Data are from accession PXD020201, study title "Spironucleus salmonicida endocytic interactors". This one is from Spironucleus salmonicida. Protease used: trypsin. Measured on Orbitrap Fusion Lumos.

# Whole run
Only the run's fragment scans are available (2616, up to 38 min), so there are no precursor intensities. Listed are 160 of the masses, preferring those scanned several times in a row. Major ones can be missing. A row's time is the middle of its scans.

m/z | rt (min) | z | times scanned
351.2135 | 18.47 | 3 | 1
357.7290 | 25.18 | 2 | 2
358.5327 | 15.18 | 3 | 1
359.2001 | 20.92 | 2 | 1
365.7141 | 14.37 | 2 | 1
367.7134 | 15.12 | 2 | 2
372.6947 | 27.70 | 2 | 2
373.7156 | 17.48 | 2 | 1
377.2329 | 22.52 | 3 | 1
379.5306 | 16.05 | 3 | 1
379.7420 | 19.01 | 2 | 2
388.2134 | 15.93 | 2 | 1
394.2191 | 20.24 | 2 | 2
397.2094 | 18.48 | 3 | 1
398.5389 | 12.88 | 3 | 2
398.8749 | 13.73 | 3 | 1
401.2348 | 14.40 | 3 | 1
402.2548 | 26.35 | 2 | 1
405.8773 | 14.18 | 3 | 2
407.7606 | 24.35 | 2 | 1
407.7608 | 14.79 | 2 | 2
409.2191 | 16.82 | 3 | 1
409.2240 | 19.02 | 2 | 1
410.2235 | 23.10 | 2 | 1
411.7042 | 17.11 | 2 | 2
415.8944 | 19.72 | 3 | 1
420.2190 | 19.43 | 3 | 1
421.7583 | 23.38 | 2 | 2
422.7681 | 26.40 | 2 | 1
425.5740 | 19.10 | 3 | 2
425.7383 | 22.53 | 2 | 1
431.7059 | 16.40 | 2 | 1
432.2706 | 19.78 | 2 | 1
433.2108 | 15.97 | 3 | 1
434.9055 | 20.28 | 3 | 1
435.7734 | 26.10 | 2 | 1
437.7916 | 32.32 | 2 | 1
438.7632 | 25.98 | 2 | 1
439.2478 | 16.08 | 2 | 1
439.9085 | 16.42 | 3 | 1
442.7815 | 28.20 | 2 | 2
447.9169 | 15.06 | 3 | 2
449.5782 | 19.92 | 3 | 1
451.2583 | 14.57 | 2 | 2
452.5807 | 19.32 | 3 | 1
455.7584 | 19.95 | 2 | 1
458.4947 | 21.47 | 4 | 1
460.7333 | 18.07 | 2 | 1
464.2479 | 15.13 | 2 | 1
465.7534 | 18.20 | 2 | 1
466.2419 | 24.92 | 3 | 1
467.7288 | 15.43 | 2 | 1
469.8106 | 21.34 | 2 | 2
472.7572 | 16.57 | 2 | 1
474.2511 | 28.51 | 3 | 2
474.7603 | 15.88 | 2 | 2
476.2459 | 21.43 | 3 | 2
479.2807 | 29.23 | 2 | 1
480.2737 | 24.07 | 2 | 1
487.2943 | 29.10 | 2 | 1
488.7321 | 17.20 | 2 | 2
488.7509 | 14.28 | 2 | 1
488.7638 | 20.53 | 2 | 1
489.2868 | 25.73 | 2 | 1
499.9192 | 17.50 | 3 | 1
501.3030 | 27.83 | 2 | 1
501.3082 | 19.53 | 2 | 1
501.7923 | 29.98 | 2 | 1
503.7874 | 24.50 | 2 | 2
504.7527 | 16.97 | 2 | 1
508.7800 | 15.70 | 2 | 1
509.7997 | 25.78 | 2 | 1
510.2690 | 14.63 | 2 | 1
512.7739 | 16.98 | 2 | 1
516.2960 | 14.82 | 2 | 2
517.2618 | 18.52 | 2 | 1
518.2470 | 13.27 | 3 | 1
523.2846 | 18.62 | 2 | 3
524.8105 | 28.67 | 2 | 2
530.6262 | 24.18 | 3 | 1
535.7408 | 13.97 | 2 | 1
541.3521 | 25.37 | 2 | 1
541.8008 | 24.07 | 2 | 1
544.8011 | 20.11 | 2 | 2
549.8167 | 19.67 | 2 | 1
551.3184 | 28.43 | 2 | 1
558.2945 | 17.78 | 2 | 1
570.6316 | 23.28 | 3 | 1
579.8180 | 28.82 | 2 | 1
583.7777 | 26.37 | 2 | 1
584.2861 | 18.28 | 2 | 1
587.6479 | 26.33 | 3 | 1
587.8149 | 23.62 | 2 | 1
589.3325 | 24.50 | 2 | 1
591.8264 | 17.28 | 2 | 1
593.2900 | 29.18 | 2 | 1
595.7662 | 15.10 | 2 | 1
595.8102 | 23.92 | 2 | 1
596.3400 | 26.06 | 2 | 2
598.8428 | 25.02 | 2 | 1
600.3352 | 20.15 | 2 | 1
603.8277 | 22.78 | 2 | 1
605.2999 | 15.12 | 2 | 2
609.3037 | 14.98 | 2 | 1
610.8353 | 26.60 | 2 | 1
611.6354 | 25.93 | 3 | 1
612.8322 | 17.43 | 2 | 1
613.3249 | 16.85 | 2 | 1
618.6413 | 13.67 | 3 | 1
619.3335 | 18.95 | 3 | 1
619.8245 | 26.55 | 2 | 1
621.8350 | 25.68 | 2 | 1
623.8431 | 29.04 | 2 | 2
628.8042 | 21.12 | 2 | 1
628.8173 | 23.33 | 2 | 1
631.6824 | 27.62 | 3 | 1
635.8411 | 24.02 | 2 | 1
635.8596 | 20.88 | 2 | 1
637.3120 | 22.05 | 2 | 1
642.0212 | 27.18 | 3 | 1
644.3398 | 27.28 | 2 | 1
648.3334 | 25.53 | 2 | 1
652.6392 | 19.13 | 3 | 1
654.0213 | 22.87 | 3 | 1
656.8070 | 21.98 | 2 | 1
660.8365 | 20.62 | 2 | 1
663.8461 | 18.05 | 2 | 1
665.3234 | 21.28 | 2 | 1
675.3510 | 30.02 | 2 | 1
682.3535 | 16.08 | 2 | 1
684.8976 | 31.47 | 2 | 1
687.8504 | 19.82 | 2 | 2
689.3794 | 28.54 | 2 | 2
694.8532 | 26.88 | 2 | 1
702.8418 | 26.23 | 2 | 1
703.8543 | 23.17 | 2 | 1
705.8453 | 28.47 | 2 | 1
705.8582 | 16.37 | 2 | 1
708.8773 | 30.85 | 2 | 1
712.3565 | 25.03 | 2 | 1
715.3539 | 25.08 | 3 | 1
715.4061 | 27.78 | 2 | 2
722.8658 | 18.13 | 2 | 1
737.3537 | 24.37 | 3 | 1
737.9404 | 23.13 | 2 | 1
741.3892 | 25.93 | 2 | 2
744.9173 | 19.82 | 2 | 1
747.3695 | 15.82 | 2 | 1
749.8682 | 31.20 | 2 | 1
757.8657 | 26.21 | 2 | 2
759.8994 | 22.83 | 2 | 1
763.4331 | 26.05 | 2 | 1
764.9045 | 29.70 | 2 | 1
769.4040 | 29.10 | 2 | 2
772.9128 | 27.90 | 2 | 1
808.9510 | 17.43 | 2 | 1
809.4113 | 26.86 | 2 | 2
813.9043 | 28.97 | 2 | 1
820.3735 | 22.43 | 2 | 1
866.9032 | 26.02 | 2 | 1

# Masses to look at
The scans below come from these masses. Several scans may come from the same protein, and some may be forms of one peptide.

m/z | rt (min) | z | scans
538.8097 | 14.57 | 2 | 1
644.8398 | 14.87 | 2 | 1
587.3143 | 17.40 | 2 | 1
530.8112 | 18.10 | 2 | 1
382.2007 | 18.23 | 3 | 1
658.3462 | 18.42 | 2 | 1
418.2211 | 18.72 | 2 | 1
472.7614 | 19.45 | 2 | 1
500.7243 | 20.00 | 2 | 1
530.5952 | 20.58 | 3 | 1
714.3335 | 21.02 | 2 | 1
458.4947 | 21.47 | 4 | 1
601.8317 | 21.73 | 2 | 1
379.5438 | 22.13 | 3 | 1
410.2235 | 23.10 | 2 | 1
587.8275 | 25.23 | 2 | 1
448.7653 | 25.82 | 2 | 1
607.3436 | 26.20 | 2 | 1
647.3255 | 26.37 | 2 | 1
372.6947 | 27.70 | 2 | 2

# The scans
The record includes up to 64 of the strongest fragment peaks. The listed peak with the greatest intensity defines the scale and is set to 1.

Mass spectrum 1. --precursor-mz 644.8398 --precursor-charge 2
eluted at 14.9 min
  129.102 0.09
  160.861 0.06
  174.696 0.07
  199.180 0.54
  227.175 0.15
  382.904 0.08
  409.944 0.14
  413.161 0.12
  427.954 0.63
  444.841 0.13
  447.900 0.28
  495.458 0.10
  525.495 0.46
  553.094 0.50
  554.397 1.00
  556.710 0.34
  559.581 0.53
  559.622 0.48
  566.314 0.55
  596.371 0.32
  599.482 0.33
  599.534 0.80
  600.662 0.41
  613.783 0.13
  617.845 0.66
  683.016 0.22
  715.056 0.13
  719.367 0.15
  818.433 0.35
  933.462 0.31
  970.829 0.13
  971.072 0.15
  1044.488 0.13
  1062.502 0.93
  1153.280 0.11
Candidate peptides:
* IIEDVENKNSK (90%)
From: Alanine--tRNA ligase (SS50377_12389, V6LRW9)
Peak identities:
  1062.50 y9
  199.18 a2
  818.43 y7
  933.46 y8
  719.37 y6
  227.18 b2
  1044.49 y9-H2O
  129.10 y1-H2O

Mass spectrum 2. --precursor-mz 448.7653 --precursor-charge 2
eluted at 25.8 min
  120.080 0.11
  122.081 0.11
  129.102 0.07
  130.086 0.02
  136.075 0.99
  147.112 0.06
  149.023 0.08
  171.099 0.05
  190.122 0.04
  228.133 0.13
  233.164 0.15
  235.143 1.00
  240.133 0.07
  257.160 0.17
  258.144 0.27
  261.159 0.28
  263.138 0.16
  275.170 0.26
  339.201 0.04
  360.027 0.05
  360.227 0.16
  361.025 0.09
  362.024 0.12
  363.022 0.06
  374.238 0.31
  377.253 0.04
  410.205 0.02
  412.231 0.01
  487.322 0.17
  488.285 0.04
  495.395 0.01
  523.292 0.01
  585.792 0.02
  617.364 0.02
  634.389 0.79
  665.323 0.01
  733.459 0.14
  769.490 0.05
Candidate peptides:
* YVFLVQK (99%)
From: RNA recognition motif-containing protein (SS50377_11273, V6LVS4)
Peak identities:
  235.14 a2
  136.08 Imm-Y
  634.39 y5
  374.24 y3
  261.16 int(FL)
  258.14 y2-NH3
  275.17 y2
  257.16 y2-H2O
  487.32 y4
  360.23 int(VFL)
  263.14 b2
  233.16 int(FL-CO)
  733.46 y6
  228.13 int(VQ)
  120.08 Imm-F
  129.10 y1-H2O
  147.11 y1
  488.29 int(FLVQ)
  410.21 b3
  130.09 y1-NH3
  617.36 y5-NH3
  523.29 b4

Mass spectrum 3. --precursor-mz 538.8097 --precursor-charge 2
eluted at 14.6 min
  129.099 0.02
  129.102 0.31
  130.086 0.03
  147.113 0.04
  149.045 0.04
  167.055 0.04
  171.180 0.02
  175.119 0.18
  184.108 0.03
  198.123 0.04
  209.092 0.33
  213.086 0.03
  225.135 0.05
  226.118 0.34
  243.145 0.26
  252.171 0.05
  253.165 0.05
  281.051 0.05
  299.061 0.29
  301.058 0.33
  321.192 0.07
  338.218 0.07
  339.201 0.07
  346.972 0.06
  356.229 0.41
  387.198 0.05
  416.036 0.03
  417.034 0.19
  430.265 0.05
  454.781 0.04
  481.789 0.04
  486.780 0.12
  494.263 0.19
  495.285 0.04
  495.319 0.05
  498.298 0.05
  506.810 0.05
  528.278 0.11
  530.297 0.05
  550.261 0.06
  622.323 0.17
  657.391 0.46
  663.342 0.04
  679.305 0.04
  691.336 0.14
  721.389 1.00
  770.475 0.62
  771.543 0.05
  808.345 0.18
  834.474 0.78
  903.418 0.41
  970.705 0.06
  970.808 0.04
Candidate peptides:
* NKIVQTM(ox)VK (99%)
From: RNA recognition motif-containing protein (SS50377_11273, V6LVS4)
Peak identities:
  721.39 y6
  834.47 y7
  770.48 y7-CH4SO
  657.39 y6-CH4SO
  356.23 b3
  226.12 b2-NH3
  129.10 y1-H2O
  243.15 b2
  494.26 y4
  622.32 y5
  338.22 b3-H2O
  339.20 b3-NH3
  506.81 parent-CH4SO^2
  430.27 y4-CH4SO
  225.14 b2-H2O
  530.30 parent-NH3^2
  481.79 y8^2
  147.11 y1
  130.09 y1-NH3

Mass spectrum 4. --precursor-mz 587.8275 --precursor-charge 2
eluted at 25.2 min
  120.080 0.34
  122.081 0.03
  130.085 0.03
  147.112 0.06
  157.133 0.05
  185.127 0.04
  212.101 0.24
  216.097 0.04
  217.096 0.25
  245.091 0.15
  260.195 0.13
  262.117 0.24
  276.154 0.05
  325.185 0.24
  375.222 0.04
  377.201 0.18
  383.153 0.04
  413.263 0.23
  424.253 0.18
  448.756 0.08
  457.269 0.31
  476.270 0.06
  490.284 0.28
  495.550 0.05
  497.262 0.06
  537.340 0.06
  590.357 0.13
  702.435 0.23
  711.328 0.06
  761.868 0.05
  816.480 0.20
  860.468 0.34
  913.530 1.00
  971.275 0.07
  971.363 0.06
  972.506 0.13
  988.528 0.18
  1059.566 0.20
Candidate peptides:
* FNPNIVITEK (99%)
From: T-complex protein 1 subunit gamma (SS50377_18870, V6LBA5)
Peak identities:
  913.53 y8
  120.08 Imm-F
  457.27 y8^2
  490.28 y4
  212.10 int(NP)
  325.19 int(PNI)
  262.12 b2
  702.44 y6
  816.48 y7
  424.25 int(PNIV)
  377.20 y3
  245.09 b2-NH3
  448.76 y8-NH3^2
  537.34 int(PNIVI)
  147.11 y1
  276.15 y2
  130.09 y1-NH3

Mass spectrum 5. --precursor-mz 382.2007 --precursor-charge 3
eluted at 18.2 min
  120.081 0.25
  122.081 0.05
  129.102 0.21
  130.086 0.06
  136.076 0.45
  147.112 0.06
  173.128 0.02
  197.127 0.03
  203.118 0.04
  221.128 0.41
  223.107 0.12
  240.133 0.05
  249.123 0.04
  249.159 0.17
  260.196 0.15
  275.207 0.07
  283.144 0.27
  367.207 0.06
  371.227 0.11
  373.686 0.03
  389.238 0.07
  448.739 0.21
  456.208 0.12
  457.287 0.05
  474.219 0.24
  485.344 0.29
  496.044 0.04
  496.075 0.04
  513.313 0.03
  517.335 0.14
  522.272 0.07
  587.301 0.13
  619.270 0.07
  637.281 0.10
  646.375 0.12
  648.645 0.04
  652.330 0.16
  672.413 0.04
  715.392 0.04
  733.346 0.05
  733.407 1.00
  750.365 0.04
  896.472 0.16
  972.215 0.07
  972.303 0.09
Candidate peptides:
* TFYSEKELK (99%)
From: RNA recognition motif-containing protein (SS50377_11273, V6LVS4)
Peak identities:
  733.41 y6
  136.08 Imm-Y
  221.13 a2
  120.08 Imm-F
  474.22 int(SEKE)
  129.10 y1-H2O
  448.74 y7^2
  896.47 y7
  260.20 y2
  517.34 y4
  646.38 y5
  371.23 y3-H2O
  522.27 y8^2
  389.24 y3
  147.11 y1
  130.09 y1-NH3
  367.21 y6^2
  249.12 b2
  715.39 y6-H2O

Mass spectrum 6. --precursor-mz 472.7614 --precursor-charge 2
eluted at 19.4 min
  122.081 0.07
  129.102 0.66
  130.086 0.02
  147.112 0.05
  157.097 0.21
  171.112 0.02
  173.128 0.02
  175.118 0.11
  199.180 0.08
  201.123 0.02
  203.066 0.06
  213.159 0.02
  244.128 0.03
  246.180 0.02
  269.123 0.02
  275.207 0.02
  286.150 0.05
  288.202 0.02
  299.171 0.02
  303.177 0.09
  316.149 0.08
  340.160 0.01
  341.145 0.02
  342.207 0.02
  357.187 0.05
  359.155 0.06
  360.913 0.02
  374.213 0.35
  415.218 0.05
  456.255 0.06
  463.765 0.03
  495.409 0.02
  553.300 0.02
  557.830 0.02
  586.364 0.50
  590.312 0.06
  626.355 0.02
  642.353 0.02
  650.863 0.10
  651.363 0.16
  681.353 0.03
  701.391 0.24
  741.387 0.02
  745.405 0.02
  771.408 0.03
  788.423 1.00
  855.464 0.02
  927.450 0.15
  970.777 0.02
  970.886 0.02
Candidate peptides:
* GVSDIVAQR (99%)
From: T-complex protein 1 subunit gamma (SS50377_18870, V6LBA5)
Peak identities:
  788.42 y7
  129.10 a2
  586.36 y5
  374.21 y3
  701.39 y6
  157.10 b2
  175.12 y1
  303.18 y2
  316.15 int(SDI)
  203.07 int(SD)
  456.26 y4-NH3
  359.16 b4
  286.15 y2-NH3
  357.19 y3-NH3
  415.22 int(VSDI)
  244.13 b3
  171.11 int(VA)
  341.15 b4-H2O
  213.16 int(IV)
  299.17 int(VAQ)
  553.30 b6-H2O

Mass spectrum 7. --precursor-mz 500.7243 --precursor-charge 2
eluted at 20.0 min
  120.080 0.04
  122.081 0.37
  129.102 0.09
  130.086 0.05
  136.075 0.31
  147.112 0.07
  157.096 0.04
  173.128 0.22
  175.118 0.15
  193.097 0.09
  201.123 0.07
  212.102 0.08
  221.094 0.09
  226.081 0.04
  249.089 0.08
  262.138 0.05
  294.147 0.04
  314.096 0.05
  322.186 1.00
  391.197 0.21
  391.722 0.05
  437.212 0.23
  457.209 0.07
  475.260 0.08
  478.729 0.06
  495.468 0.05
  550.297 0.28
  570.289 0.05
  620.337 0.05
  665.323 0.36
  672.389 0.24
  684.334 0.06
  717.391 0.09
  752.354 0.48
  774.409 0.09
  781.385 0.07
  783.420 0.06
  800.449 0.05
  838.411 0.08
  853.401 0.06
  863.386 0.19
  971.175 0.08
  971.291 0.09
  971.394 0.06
Candidate peptides:
* M(ox)TSDIDFR (99%)
From: RNA recognition motif-containing protein (SS50377_11273, V6LVS4)
Peak identities:
  322.19 y2
  752.35 y6
  665.32 y5
  550.30 y4
  437.21 y3
  175.12 y1
  221.09 a2
  249.09 b2
  853.40 y7
  120.08 Imm-F
Likely interfering peptide: YGPNLYM(ox)K, 2+, precursor 501.24. Ions: y1 147.11, y2 294.15, y3 457.21, y4 570.29, y5 684.33, y6 781.39, y7 838.41

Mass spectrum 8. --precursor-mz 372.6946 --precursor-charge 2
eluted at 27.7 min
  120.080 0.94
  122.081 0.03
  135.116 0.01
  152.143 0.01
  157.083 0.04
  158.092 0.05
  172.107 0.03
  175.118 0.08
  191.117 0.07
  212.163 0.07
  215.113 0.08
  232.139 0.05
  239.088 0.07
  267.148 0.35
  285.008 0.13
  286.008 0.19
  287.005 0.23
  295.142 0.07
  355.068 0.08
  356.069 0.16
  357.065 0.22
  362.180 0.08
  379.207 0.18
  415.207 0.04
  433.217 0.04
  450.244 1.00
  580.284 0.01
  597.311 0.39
Candidate peptides: no confident match

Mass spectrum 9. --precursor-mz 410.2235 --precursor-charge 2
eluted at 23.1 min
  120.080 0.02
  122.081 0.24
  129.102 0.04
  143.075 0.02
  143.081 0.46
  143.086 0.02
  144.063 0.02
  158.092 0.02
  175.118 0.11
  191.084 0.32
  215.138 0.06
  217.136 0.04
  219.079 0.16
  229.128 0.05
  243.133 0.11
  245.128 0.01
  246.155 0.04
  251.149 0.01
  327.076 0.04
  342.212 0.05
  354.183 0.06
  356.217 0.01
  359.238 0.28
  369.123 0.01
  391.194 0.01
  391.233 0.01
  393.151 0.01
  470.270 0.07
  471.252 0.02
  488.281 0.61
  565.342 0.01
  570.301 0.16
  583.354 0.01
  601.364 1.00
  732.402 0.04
Candidate peptides:
* SMIELAR (99%)
From: T-complex protein 1 subunit gamma (SS50377_18870, V6LBA5)
Peak identities:
  601.36 y5
  488.28 y4
  191.08 a2
  359.24 y3
  219.08 b2
  175.12 y1
  243.13 int(IE)
  470.27 y4-H2O
  215.14 int(IE-CO)
  229.13 y2-NH3
  342.21 y3-NH3
  732.40 y6
  217.14 int(MI-CO)
  246.16 y2
  158.09 y1-NH3
  471.25 y4-NH3
  583.35 y5-H2O
  245.13 int(MI)
  356.22 int(IEL)

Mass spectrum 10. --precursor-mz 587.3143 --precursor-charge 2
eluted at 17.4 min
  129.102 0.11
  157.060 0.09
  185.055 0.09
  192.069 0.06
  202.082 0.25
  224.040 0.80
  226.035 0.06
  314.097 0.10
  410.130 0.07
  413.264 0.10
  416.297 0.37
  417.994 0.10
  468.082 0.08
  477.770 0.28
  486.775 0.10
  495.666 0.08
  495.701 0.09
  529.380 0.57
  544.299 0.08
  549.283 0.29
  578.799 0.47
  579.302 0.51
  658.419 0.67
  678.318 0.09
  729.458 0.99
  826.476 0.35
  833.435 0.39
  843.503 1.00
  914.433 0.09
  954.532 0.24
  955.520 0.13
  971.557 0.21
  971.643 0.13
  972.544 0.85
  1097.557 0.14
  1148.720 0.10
Candidate peptides:
* SNENAELRLK (99%)
From: RNA recognition motif-containing protein (SS50377_11273, V6LVS4)
Peak identities:
  843.50 y7
  729.46 y6
  972.54 y8
  658.42 y5
  529.38 y4
  579.30 parent-NH3^2 M+1
  578.80 parent-NH3^2
  416.30 y3
  826.48 y7-NH3
  477.77 y8-H2O^2
  202.08 b2
  954.53 y8-H2O
  955.52 y8-NH3
  129.10 y1-H2O
  314.10 b3-NH3
  486.78 y8^2
  914.43 b8
  185.06 b2-NH3

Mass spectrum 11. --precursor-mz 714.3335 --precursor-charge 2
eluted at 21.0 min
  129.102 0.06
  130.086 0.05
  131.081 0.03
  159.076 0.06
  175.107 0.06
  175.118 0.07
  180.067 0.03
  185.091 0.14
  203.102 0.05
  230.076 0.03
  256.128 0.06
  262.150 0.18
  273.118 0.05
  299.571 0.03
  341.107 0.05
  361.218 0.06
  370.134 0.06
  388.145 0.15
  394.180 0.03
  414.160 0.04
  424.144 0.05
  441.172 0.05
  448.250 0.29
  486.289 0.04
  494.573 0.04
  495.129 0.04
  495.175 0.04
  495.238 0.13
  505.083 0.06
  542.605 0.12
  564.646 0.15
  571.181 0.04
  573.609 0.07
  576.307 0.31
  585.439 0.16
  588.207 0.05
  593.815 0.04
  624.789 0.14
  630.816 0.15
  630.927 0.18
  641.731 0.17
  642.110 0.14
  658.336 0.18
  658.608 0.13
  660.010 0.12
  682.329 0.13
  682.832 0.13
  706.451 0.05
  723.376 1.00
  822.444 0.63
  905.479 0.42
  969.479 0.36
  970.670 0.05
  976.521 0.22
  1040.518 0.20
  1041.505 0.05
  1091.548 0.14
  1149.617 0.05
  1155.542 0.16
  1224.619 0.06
Candidate peptides:
* TGNDAM(ox)VFQSVSR (99%)
From: T-complex protein 1 subunit gamma (SS50377_18870, V6LBA5)
Peak identities:
  723.38 y6
  822.44 y7
  905.48 y8-CH4SO
  969.48 y8
  576.31 y5
  448.25 y4
  976.52 y9-CH4SO
  1040.52 y9
  262.15 y2
  1155.54 y10
  388.15 b4
  1091.55 y10-CH4SO
  682.83 parent-CH4SO^2 M+1
  682.33 parent-CH4SO^2
  175.12 y1
  159.08 b2
  361.22 y3
  370.13 b4-H2O
  441.17 b5-H2O
  273.12 b3
  588.21 b6-H2O
  394.18 int(M(ox)VF)
  230.08 int(ND)
  131.08 a2

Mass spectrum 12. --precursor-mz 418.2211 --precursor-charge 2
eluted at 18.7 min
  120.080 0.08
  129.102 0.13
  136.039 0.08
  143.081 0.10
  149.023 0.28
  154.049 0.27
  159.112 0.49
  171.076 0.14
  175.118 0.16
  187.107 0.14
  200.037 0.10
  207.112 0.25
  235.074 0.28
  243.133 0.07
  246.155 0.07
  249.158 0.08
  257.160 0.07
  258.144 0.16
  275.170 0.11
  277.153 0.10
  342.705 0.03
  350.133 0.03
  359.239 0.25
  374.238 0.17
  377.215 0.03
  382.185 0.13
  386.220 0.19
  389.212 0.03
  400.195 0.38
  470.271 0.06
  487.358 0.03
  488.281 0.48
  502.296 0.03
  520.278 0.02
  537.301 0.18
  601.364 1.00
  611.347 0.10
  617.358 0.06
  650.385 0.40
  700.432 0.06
Relative to scan 9, this peptide measures about 16.00 Da heavier. The peaks in common include scan 9's y1, y2, y3, y4 and y5. Moved by the same mass: scan 9's b2 to 235.07.
Candidate peptides:
* SM(ox)IELAR (99%)
From: T-complex protein 1 subunit gamma (SS50377_18870, V6LBA5)
Peak identities:
  601.36 y5
  488.28 y4
  235.07 b2
  359.24 y3
  386.22 parent-CH4SO^2
  175.12 y1
  171.08 b2-CH4SO
  246.16 y2
  470.27 y4-H2O

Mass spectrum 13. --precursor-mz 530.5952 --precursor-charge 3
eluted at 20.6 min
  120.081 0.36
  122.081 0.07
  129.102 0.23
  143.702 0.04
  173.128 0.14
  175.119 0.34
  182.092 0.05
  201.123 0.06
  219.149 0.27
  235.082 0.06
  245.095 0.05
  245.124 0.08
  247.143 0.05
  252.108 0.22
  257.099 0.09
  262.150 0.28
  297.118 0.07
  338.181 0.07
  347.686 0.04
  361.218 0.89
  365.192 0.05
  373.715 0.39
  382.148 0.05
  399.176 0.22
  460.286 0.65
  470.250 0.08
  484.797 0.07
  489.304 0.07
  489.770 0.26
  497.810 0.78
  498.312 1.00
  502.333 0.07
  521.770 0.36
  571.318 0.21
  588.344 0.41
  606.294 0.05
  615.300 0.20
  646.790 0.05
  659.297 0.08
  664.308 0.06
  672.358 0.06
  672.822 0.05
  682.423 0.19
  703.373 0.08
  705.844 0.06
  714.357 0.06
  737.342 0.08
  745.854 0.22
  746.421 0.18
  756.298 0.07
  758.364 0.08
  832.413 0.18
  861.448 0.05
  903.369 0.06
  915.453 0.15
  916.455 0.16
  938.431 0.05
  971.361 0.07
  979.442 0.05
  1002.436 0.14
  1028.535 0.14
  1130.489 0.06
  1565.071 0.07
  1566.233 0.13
Candidate peptides:
* VFNHLM(ox)EDQVVSR (99%)
From: RNA recognition motif-containing protein (SS50377_11273, V6LVS4)
Peak identities:
  361.22 y3
  460.29 y4
  588.34 y5
  120.08 Imm-F
  175.12 y1
  262.15 y2
  219.15 a2
  399.18 int(FNH)
  745.85 y12^2
  252.11 int(NH)
  571.32 y5-NH3
  615.30 y10^2
  832.41 y7
  916.46 y8-CH4SO M+1
  915.45 y8-CH4SO
  1002.44 b8
  1028.54 y9-CH4SO
  737.34 y12-NH3^2
  703.37 y6
  245.12 y2-NH3
  758.36 b6
  1130.49 b9
  979.44 y8
  606.29 y10-H2O^2
  938.43 b8-CH4SO
  247.14 b2
  365.19 int(NHL)

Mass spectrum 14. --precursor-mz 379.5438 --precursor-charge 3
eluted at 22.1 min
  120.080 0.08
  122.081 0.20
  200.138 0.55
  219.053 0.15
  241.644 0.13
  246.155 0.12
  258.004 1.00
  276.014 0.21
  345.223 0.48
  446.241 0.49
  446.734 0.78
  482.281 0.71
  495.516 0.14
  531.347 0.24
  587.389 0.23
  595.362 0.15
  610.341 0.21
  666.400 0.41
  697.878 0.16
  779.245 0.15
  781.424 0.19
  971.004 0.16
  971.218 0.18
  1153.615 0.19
Candidate peptides:
* NLQDALHVAR (99%)
From: T-complex protein 1 subunit gamma (SS50377_18870, V6LBA5)
Peak identities:
  446.73 y8-NH3^2
  482.28 y4
  200.14 a2
  345.22 y3
  666.40 y6
  781.42 y7
  595.36 y5
  241.64 y4^2
  246.16 y2

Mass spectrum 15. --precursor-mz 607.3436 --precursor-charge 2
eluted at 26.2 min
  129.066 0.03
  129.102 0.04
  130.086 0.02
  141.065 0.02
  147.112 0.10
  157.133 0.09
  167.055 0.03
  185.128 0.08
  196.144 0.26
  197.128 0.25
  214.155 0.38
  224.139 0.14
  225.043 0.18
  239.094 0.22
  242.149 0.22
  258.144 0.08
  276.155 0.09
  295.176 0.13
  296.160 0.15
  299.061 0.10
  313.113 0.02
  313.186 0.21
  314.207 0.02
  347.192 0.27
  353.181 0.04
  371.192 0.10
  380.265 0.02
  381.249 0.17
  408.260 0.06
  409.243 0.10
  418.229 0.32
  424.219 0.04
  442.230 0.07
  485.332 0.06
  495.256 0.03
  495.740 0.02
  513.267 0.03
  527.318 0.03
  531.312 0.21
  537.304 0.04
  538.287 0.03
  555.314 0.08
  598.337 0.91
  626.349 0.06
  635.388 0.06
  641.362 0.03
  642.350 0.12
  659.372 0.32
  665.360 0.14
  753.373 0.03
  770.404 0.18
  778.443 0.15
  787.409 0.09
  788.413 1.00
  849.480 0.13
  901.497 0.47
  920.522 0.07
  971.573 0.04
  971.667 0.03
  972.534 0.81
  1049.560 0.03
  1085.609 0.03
Candidate peptides:
* QLAIEQLAAEK (99%)
From: RNA recognition motif-containing protein (SS50377_11273, V6LVS4)
Peak identities:
  788.41 y7
  598.34 parent-H2O^2
  972.53 y9
  901.50 y8
  214.16 a2
  418.23 y4
  659.37 y6
  347.19 y3
  242.15 b2
  531.31 y5
  313.19 b3
  770.40 y7-H2O
  296.16 b3-NH3
  778.44 b7-H2O
  224.14 b2-H2O
  665.36 b6-H2O
  295.18 b3-H2O
  849.48 b8-H2O
  642.35 y6-NH3
  409.24 b4-NH3
  371.19 int(IEQ)
  147.11 y1
  157.13 int(LA-CO)
  276.16 y2
  258.14 y2-H2O
  185.13 int(LA)
  555.31 b5
  442.23 int(AIEQ)
  920.52 b9-H2O
  408.26 b4-H2O
  353.18 int(IEQ-H2O)
  129.10 y1-H2O
  537.30 b5-H2O
  1049.56 b10-H2O
  1085.61 y10
  538.29 b5-NH3
  527.32 a5
  641.36 y6-H2O
  130.09 y1-NH3

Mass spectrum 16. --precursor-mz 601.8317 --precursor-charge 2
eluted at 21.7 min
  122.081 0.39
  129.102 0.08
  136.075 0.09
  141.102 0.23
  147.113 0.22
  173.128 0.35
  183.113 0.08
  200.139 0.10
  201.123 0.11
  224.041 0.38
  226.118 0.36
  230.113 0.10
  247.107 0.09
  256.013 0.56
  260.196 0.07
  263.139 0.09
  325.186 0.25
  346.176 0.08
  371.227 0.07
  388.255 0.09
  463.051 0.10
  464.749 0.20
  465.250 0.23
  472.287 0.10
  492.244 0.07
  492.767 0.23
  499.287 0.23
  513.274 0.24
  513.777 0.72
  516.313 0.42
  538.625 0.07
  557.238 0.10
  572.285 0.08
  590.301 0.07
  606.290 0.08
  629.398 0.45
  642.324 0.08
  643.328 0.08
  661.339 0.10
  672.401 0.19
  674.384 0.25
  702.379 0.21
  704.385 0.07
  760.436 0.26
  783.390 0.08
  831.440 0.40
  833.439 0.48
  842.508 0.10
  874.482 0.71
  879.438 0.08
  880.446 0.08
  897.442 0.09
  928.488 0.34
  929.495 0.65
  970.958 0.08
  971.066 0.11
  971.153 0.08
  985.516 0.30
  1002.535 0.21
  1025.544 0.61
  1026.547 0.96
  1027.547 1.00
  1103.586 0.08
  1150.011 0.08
Candidate peptides:
* VTQNMIQQIK (99%)
From: RNA recognition motif-containing protein (SS50377_11273, V6LVS4)
Peak identities:
  874.48 y7
  629.40 y5
  516.31 y4
  173.13 a2
  985.52 y8-NH3
  760.44 y6
  499.29 y4-NH3
  147.11 y1
  1002.54 y8
  201.12 b2
  557.24 b5-NH3
  388.26 y3
  183.11 b2-H2O
  1103.59 y9
  129.10 y1-H2O
  260.20 y2
  371.23 y3-NH3

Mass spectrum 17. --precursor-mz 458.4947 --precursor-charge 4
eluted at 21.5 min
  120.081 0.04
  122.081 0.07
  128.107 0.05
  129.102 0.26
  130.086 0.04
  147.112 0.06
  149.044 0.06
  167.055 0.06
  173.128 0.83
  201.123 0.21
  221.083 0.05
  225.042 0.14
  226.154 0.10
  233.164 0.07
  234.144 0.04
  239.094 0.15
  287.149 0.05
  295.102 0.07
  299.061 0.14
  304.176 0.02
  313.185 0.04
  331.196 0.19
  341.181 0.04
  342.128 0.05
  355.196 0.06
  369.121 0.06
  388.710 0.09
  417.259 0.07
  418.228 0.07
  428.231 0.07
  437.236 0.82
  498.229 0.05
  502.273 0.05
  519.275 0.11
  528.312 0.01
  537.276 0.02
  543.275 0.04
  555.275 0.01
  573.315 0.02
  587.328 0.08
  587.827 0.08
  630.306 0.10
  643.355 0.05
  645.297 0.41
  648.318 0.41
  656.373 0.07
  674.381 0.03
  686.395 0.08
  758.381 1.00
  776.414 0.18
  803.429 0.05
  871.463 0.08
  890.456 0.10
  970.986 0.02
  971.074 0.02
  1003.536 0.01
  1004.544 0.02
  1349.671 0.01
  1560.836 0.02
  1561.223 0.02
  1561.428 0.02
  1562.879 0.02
Candidate peptides:
* SLIFRPEDPKETSPSK (99%)
From: RNA recognition motif-containing protein (SS50377_11273, V6LVS4)
Peak identities:
  173.13 a2
  437.24 y8^2
  648.32 y6
  129.10 y1-H2O
  201.12 b2
  331.20 y3
  776.41 y7
  519.28 y5
  226.15 int(PK)
  630.31 y6-H2O
  388.71 y7^2
  428.23 y8-H2O^2
  418.23 y4
  417.26 int(IFR)
  147.11 y1
  355.20 int(PKE)
  498.23 int(RPED)
  342.13 int(PED)
  130.09 y1-NH3
  543.28 int(PKETS)
  234.14 y2
  120.08 Imm-F
  313.19 y3-H2O
  341.18 int(DPK)
  304.18 int(FR)
Likely interfering peptide: TVGLISEDKINGK, 3+, precursor 458.59. Ions: y6 674.38, y7 803.43, y8 890.46, y9 1003.54

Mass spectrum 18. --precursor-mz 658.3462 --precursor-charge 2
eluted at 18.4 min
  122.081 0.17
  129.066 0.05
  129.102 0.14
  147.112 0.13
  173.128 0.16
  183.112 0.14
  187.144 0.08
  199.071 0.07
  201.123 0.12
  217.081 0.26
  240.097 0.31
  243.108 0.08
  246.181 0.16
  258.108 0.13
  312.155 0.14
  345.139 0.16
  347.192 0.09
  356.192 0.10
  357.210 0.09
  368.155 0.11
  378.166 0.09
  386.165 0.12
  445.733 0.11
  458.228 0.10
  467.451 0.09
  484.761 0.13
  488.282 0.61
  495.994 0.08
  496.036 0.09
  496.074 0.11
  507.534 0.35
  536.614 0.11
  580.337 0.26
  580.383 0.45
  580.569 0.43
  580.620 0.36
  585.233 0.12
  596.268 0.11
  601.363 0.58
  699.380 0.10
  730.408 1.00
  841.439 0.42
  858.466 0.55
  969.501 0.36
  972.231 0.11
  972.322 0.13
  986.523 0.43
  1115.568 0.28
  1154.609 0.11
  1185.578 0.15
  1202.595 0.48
Candidate peptides:
* ISEQQELNQVK (99%)
From: Alanine--tRNA ligase (SS50377_12389, V6LRW9)
Peak identities:
  730.41 y6
  488.28 y4
  601.36 y5
  858.47 y7
  1202.60 y10
  986.52 y8
  841.44 y7-NH3
  969.50 y8-NH3
  240.10 int(EQ-H2O)
  1115.57 y9
  217.08 int(SE)
  246.18 y2
  345.14 int(SEQ)
  173.13 a2
  1185.58 y10-NH3
  129.10 y1-H2O
  312.16 b3-H2O
  183.11 b2-H2O
  258.11 int(EQ)
  484.76 y8-H2O^2
  147.11 y1
  386.17 int(EQQ)
  201.12 b2
  368.16 int(EQQ-H2O)
  458.23 b4
  356.19 int(LNQ)
  357.21 y3-NH3
  243.11 int(NQ)
  199.07 int(SE-H2O)

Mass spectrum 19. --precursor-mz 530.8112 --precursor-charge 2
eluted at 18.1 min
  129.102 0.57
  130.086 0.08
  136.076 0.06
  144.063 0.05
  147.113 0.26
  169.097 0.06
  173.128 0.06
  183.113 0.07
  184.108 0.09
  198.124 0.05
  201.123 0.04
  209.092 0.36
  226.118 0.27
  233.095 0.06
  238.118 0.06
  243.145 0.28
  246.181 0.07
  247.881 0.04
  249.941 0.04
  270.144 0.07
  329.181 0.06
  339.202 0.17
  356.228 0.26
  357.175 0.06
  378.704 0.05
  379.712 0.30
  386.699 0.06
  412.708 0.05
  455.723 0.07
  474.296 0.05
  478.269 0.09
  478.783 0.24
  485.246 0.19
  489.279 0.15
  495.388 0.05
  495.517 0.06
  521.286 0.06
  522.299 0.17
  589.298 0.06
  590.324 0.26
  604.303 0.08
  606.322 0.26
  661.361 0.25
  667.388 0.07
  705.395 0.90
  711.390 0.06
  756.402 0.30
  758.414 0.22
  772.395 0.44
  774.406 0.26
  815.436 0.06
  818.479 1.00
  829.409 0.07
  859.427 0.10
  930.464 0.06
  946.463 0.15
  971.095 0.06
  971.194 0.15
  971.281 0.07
Relative to scan 3, the neutral mass is about 16.00 Da lighter. Recurring here: that scan's b2, b3 and y1. Shifted by that mass: that scan's y4 to 478.27, y5 to 606.32, y6 to 705.40, y7 to 818.48.
Candidate peptides:
* NKIVQTMVK (99%)
From: RNA recognition motif-containing protein (SS50377_11273, V6LVS4)
Peak identities:
  818.48 y7
  705.40 y6
  129.10 y1-H2O
  243.15 b2
  226.12 b2-NH3
  356.23 b3
  147.11 y1
  606.32 y5
  339.20 b3-NH3
  522.30 parent-NH3^2
  478.27 y4
  130.09 y1-NH3
  246.18 y2
  233.10 int(TM)
  815.44 b7
  329.18 int(VQT)
  589.30 y5-NH3

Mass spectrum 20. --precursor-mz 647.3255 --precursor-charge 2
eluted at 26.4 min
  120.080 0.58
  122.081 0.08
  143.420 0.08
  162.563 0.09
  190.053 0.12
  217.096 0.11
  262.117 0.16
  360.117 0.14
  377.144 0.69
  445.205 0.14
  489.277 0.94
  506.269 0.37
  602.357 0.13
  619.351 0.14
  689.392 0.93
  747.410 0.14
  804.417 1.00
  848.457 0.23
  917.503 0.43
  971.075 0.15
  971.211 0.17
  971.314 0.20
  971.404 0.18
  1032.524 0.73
Candidate peptides:
* FNDLDSIGLSGR (99%)
From: Alanine--tRNA ligase (SS50377_12389, V6LRW9)
Peak identities:
  804.42 y8
  489.28 y5
  689.39 y7
  1032.52 y10
  377.14 b3
  120.08 Imm-F
  917.50 y9
  262.12 b2
  360.12 b3-NH3
  602.36 y6
Likely interfering peptide: VSSGITQIPFSR, 2+, precursor 646.35. Ions: y4 506.27, y5 619.35, y6 747.41, y7 848.46

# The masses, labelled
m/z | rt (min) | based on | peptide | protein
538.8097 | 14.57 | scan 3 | NKIVQTM(ox)VK | RNA recognition motif-containing protein (V6LVS4)
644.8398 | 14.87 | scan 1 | IIEDVENKNSK | Alanine--tRNA ligase (V6LRW9)
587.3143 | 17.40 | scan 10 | SNENAELRLK | RNA recognition motif-containing protein (V6LVS4)
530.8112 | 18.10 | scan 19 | NKIVQTMVK | RNA recognition motif-containing protein (V6LVS4)
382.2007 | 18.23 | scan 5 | TFYSEKELK | RNA recognition motif-containing protein (V6LVS4)
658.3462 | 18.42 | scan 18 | ISEQQELNQVK | Alanine--tRNA ligase (V6LRW9)
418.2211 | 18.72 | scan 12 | SM(ox)IELAR | T-complex protein 1 subunit gamma (V6LBA5)
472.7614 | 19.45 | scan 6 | GVSDIVAQR | T-complex protein 1 subunit gamma (V6LBA5)
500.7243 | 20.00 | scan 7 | M(ox)TSDIDFR | RNA recognition motif-containing protein (V6LVS4)
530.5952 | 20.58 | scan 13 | VFNHLM(ox)EDQVVSR | RNA recognition motif-containing protein (V6LVS4)
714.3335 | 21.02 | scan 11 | TGNDAM(ox)VFQSVSR | T-complex protein 1 subunit gamma (V6LBA5)
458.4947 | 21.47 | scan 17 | SLIFRPEDPKETSPSK | RNA recognition motif-containing protein (V6LVS4)
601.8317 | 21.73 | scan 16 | VTQNMIQQIK | RNA recognition motif-containing protein (V6LVS4)
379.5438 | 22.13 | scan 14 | NLQDALHVAR | T-complex protein 1 subunit gamma (V6LBA5)
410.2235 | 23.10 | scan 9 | SMIELAR | T-complex protein 1 subunit gamma (V6LBA5)
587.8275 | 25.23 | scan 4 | FNPNIVITEK | T-complex protein 1 subunit gamma (V6LBA5)
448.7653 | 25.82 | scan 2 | YVFLVQK | RNA recognition motif-containing protein (V6LVS4)
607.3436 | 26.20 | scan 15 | QLAIEQLAAEK | RNA recognition motif-containing protein (V6LVS4)
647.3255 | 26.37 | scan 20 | FNDLDSIGLSGR | Alanine--tRNA ligase (V6LRW9)
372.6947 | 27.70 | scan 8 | no label | -

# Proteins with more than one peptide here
- Scans 1, 18 and 20: 3 peptides of Alanine--tRNA ligase (SS50377_12389, V6LRW9). These scans cover residues 144-155, 488-498 and 537-547 of its 932 residues.
- Scans 2, 3, 5, 7, 10, 13, 15, 16, 17 and 19: 9 peptides of RNA recognition motif-containing protein (SS50377_11273, V6LVS4). These scans cover residues 1-19, 51-59, 139-151, 393-402, 514-520, 543-558, 587-596 and 604-612 of its 668 residues.
- Scans 4, 6, 9, 11, 12 and 14: 5 peptides of T-complex protein 1 subunit gamma (SS50377_18870, V6LBA5). These scans cover residues 77-83, 281-299, 386-395 and 426-438 of its 526 residues.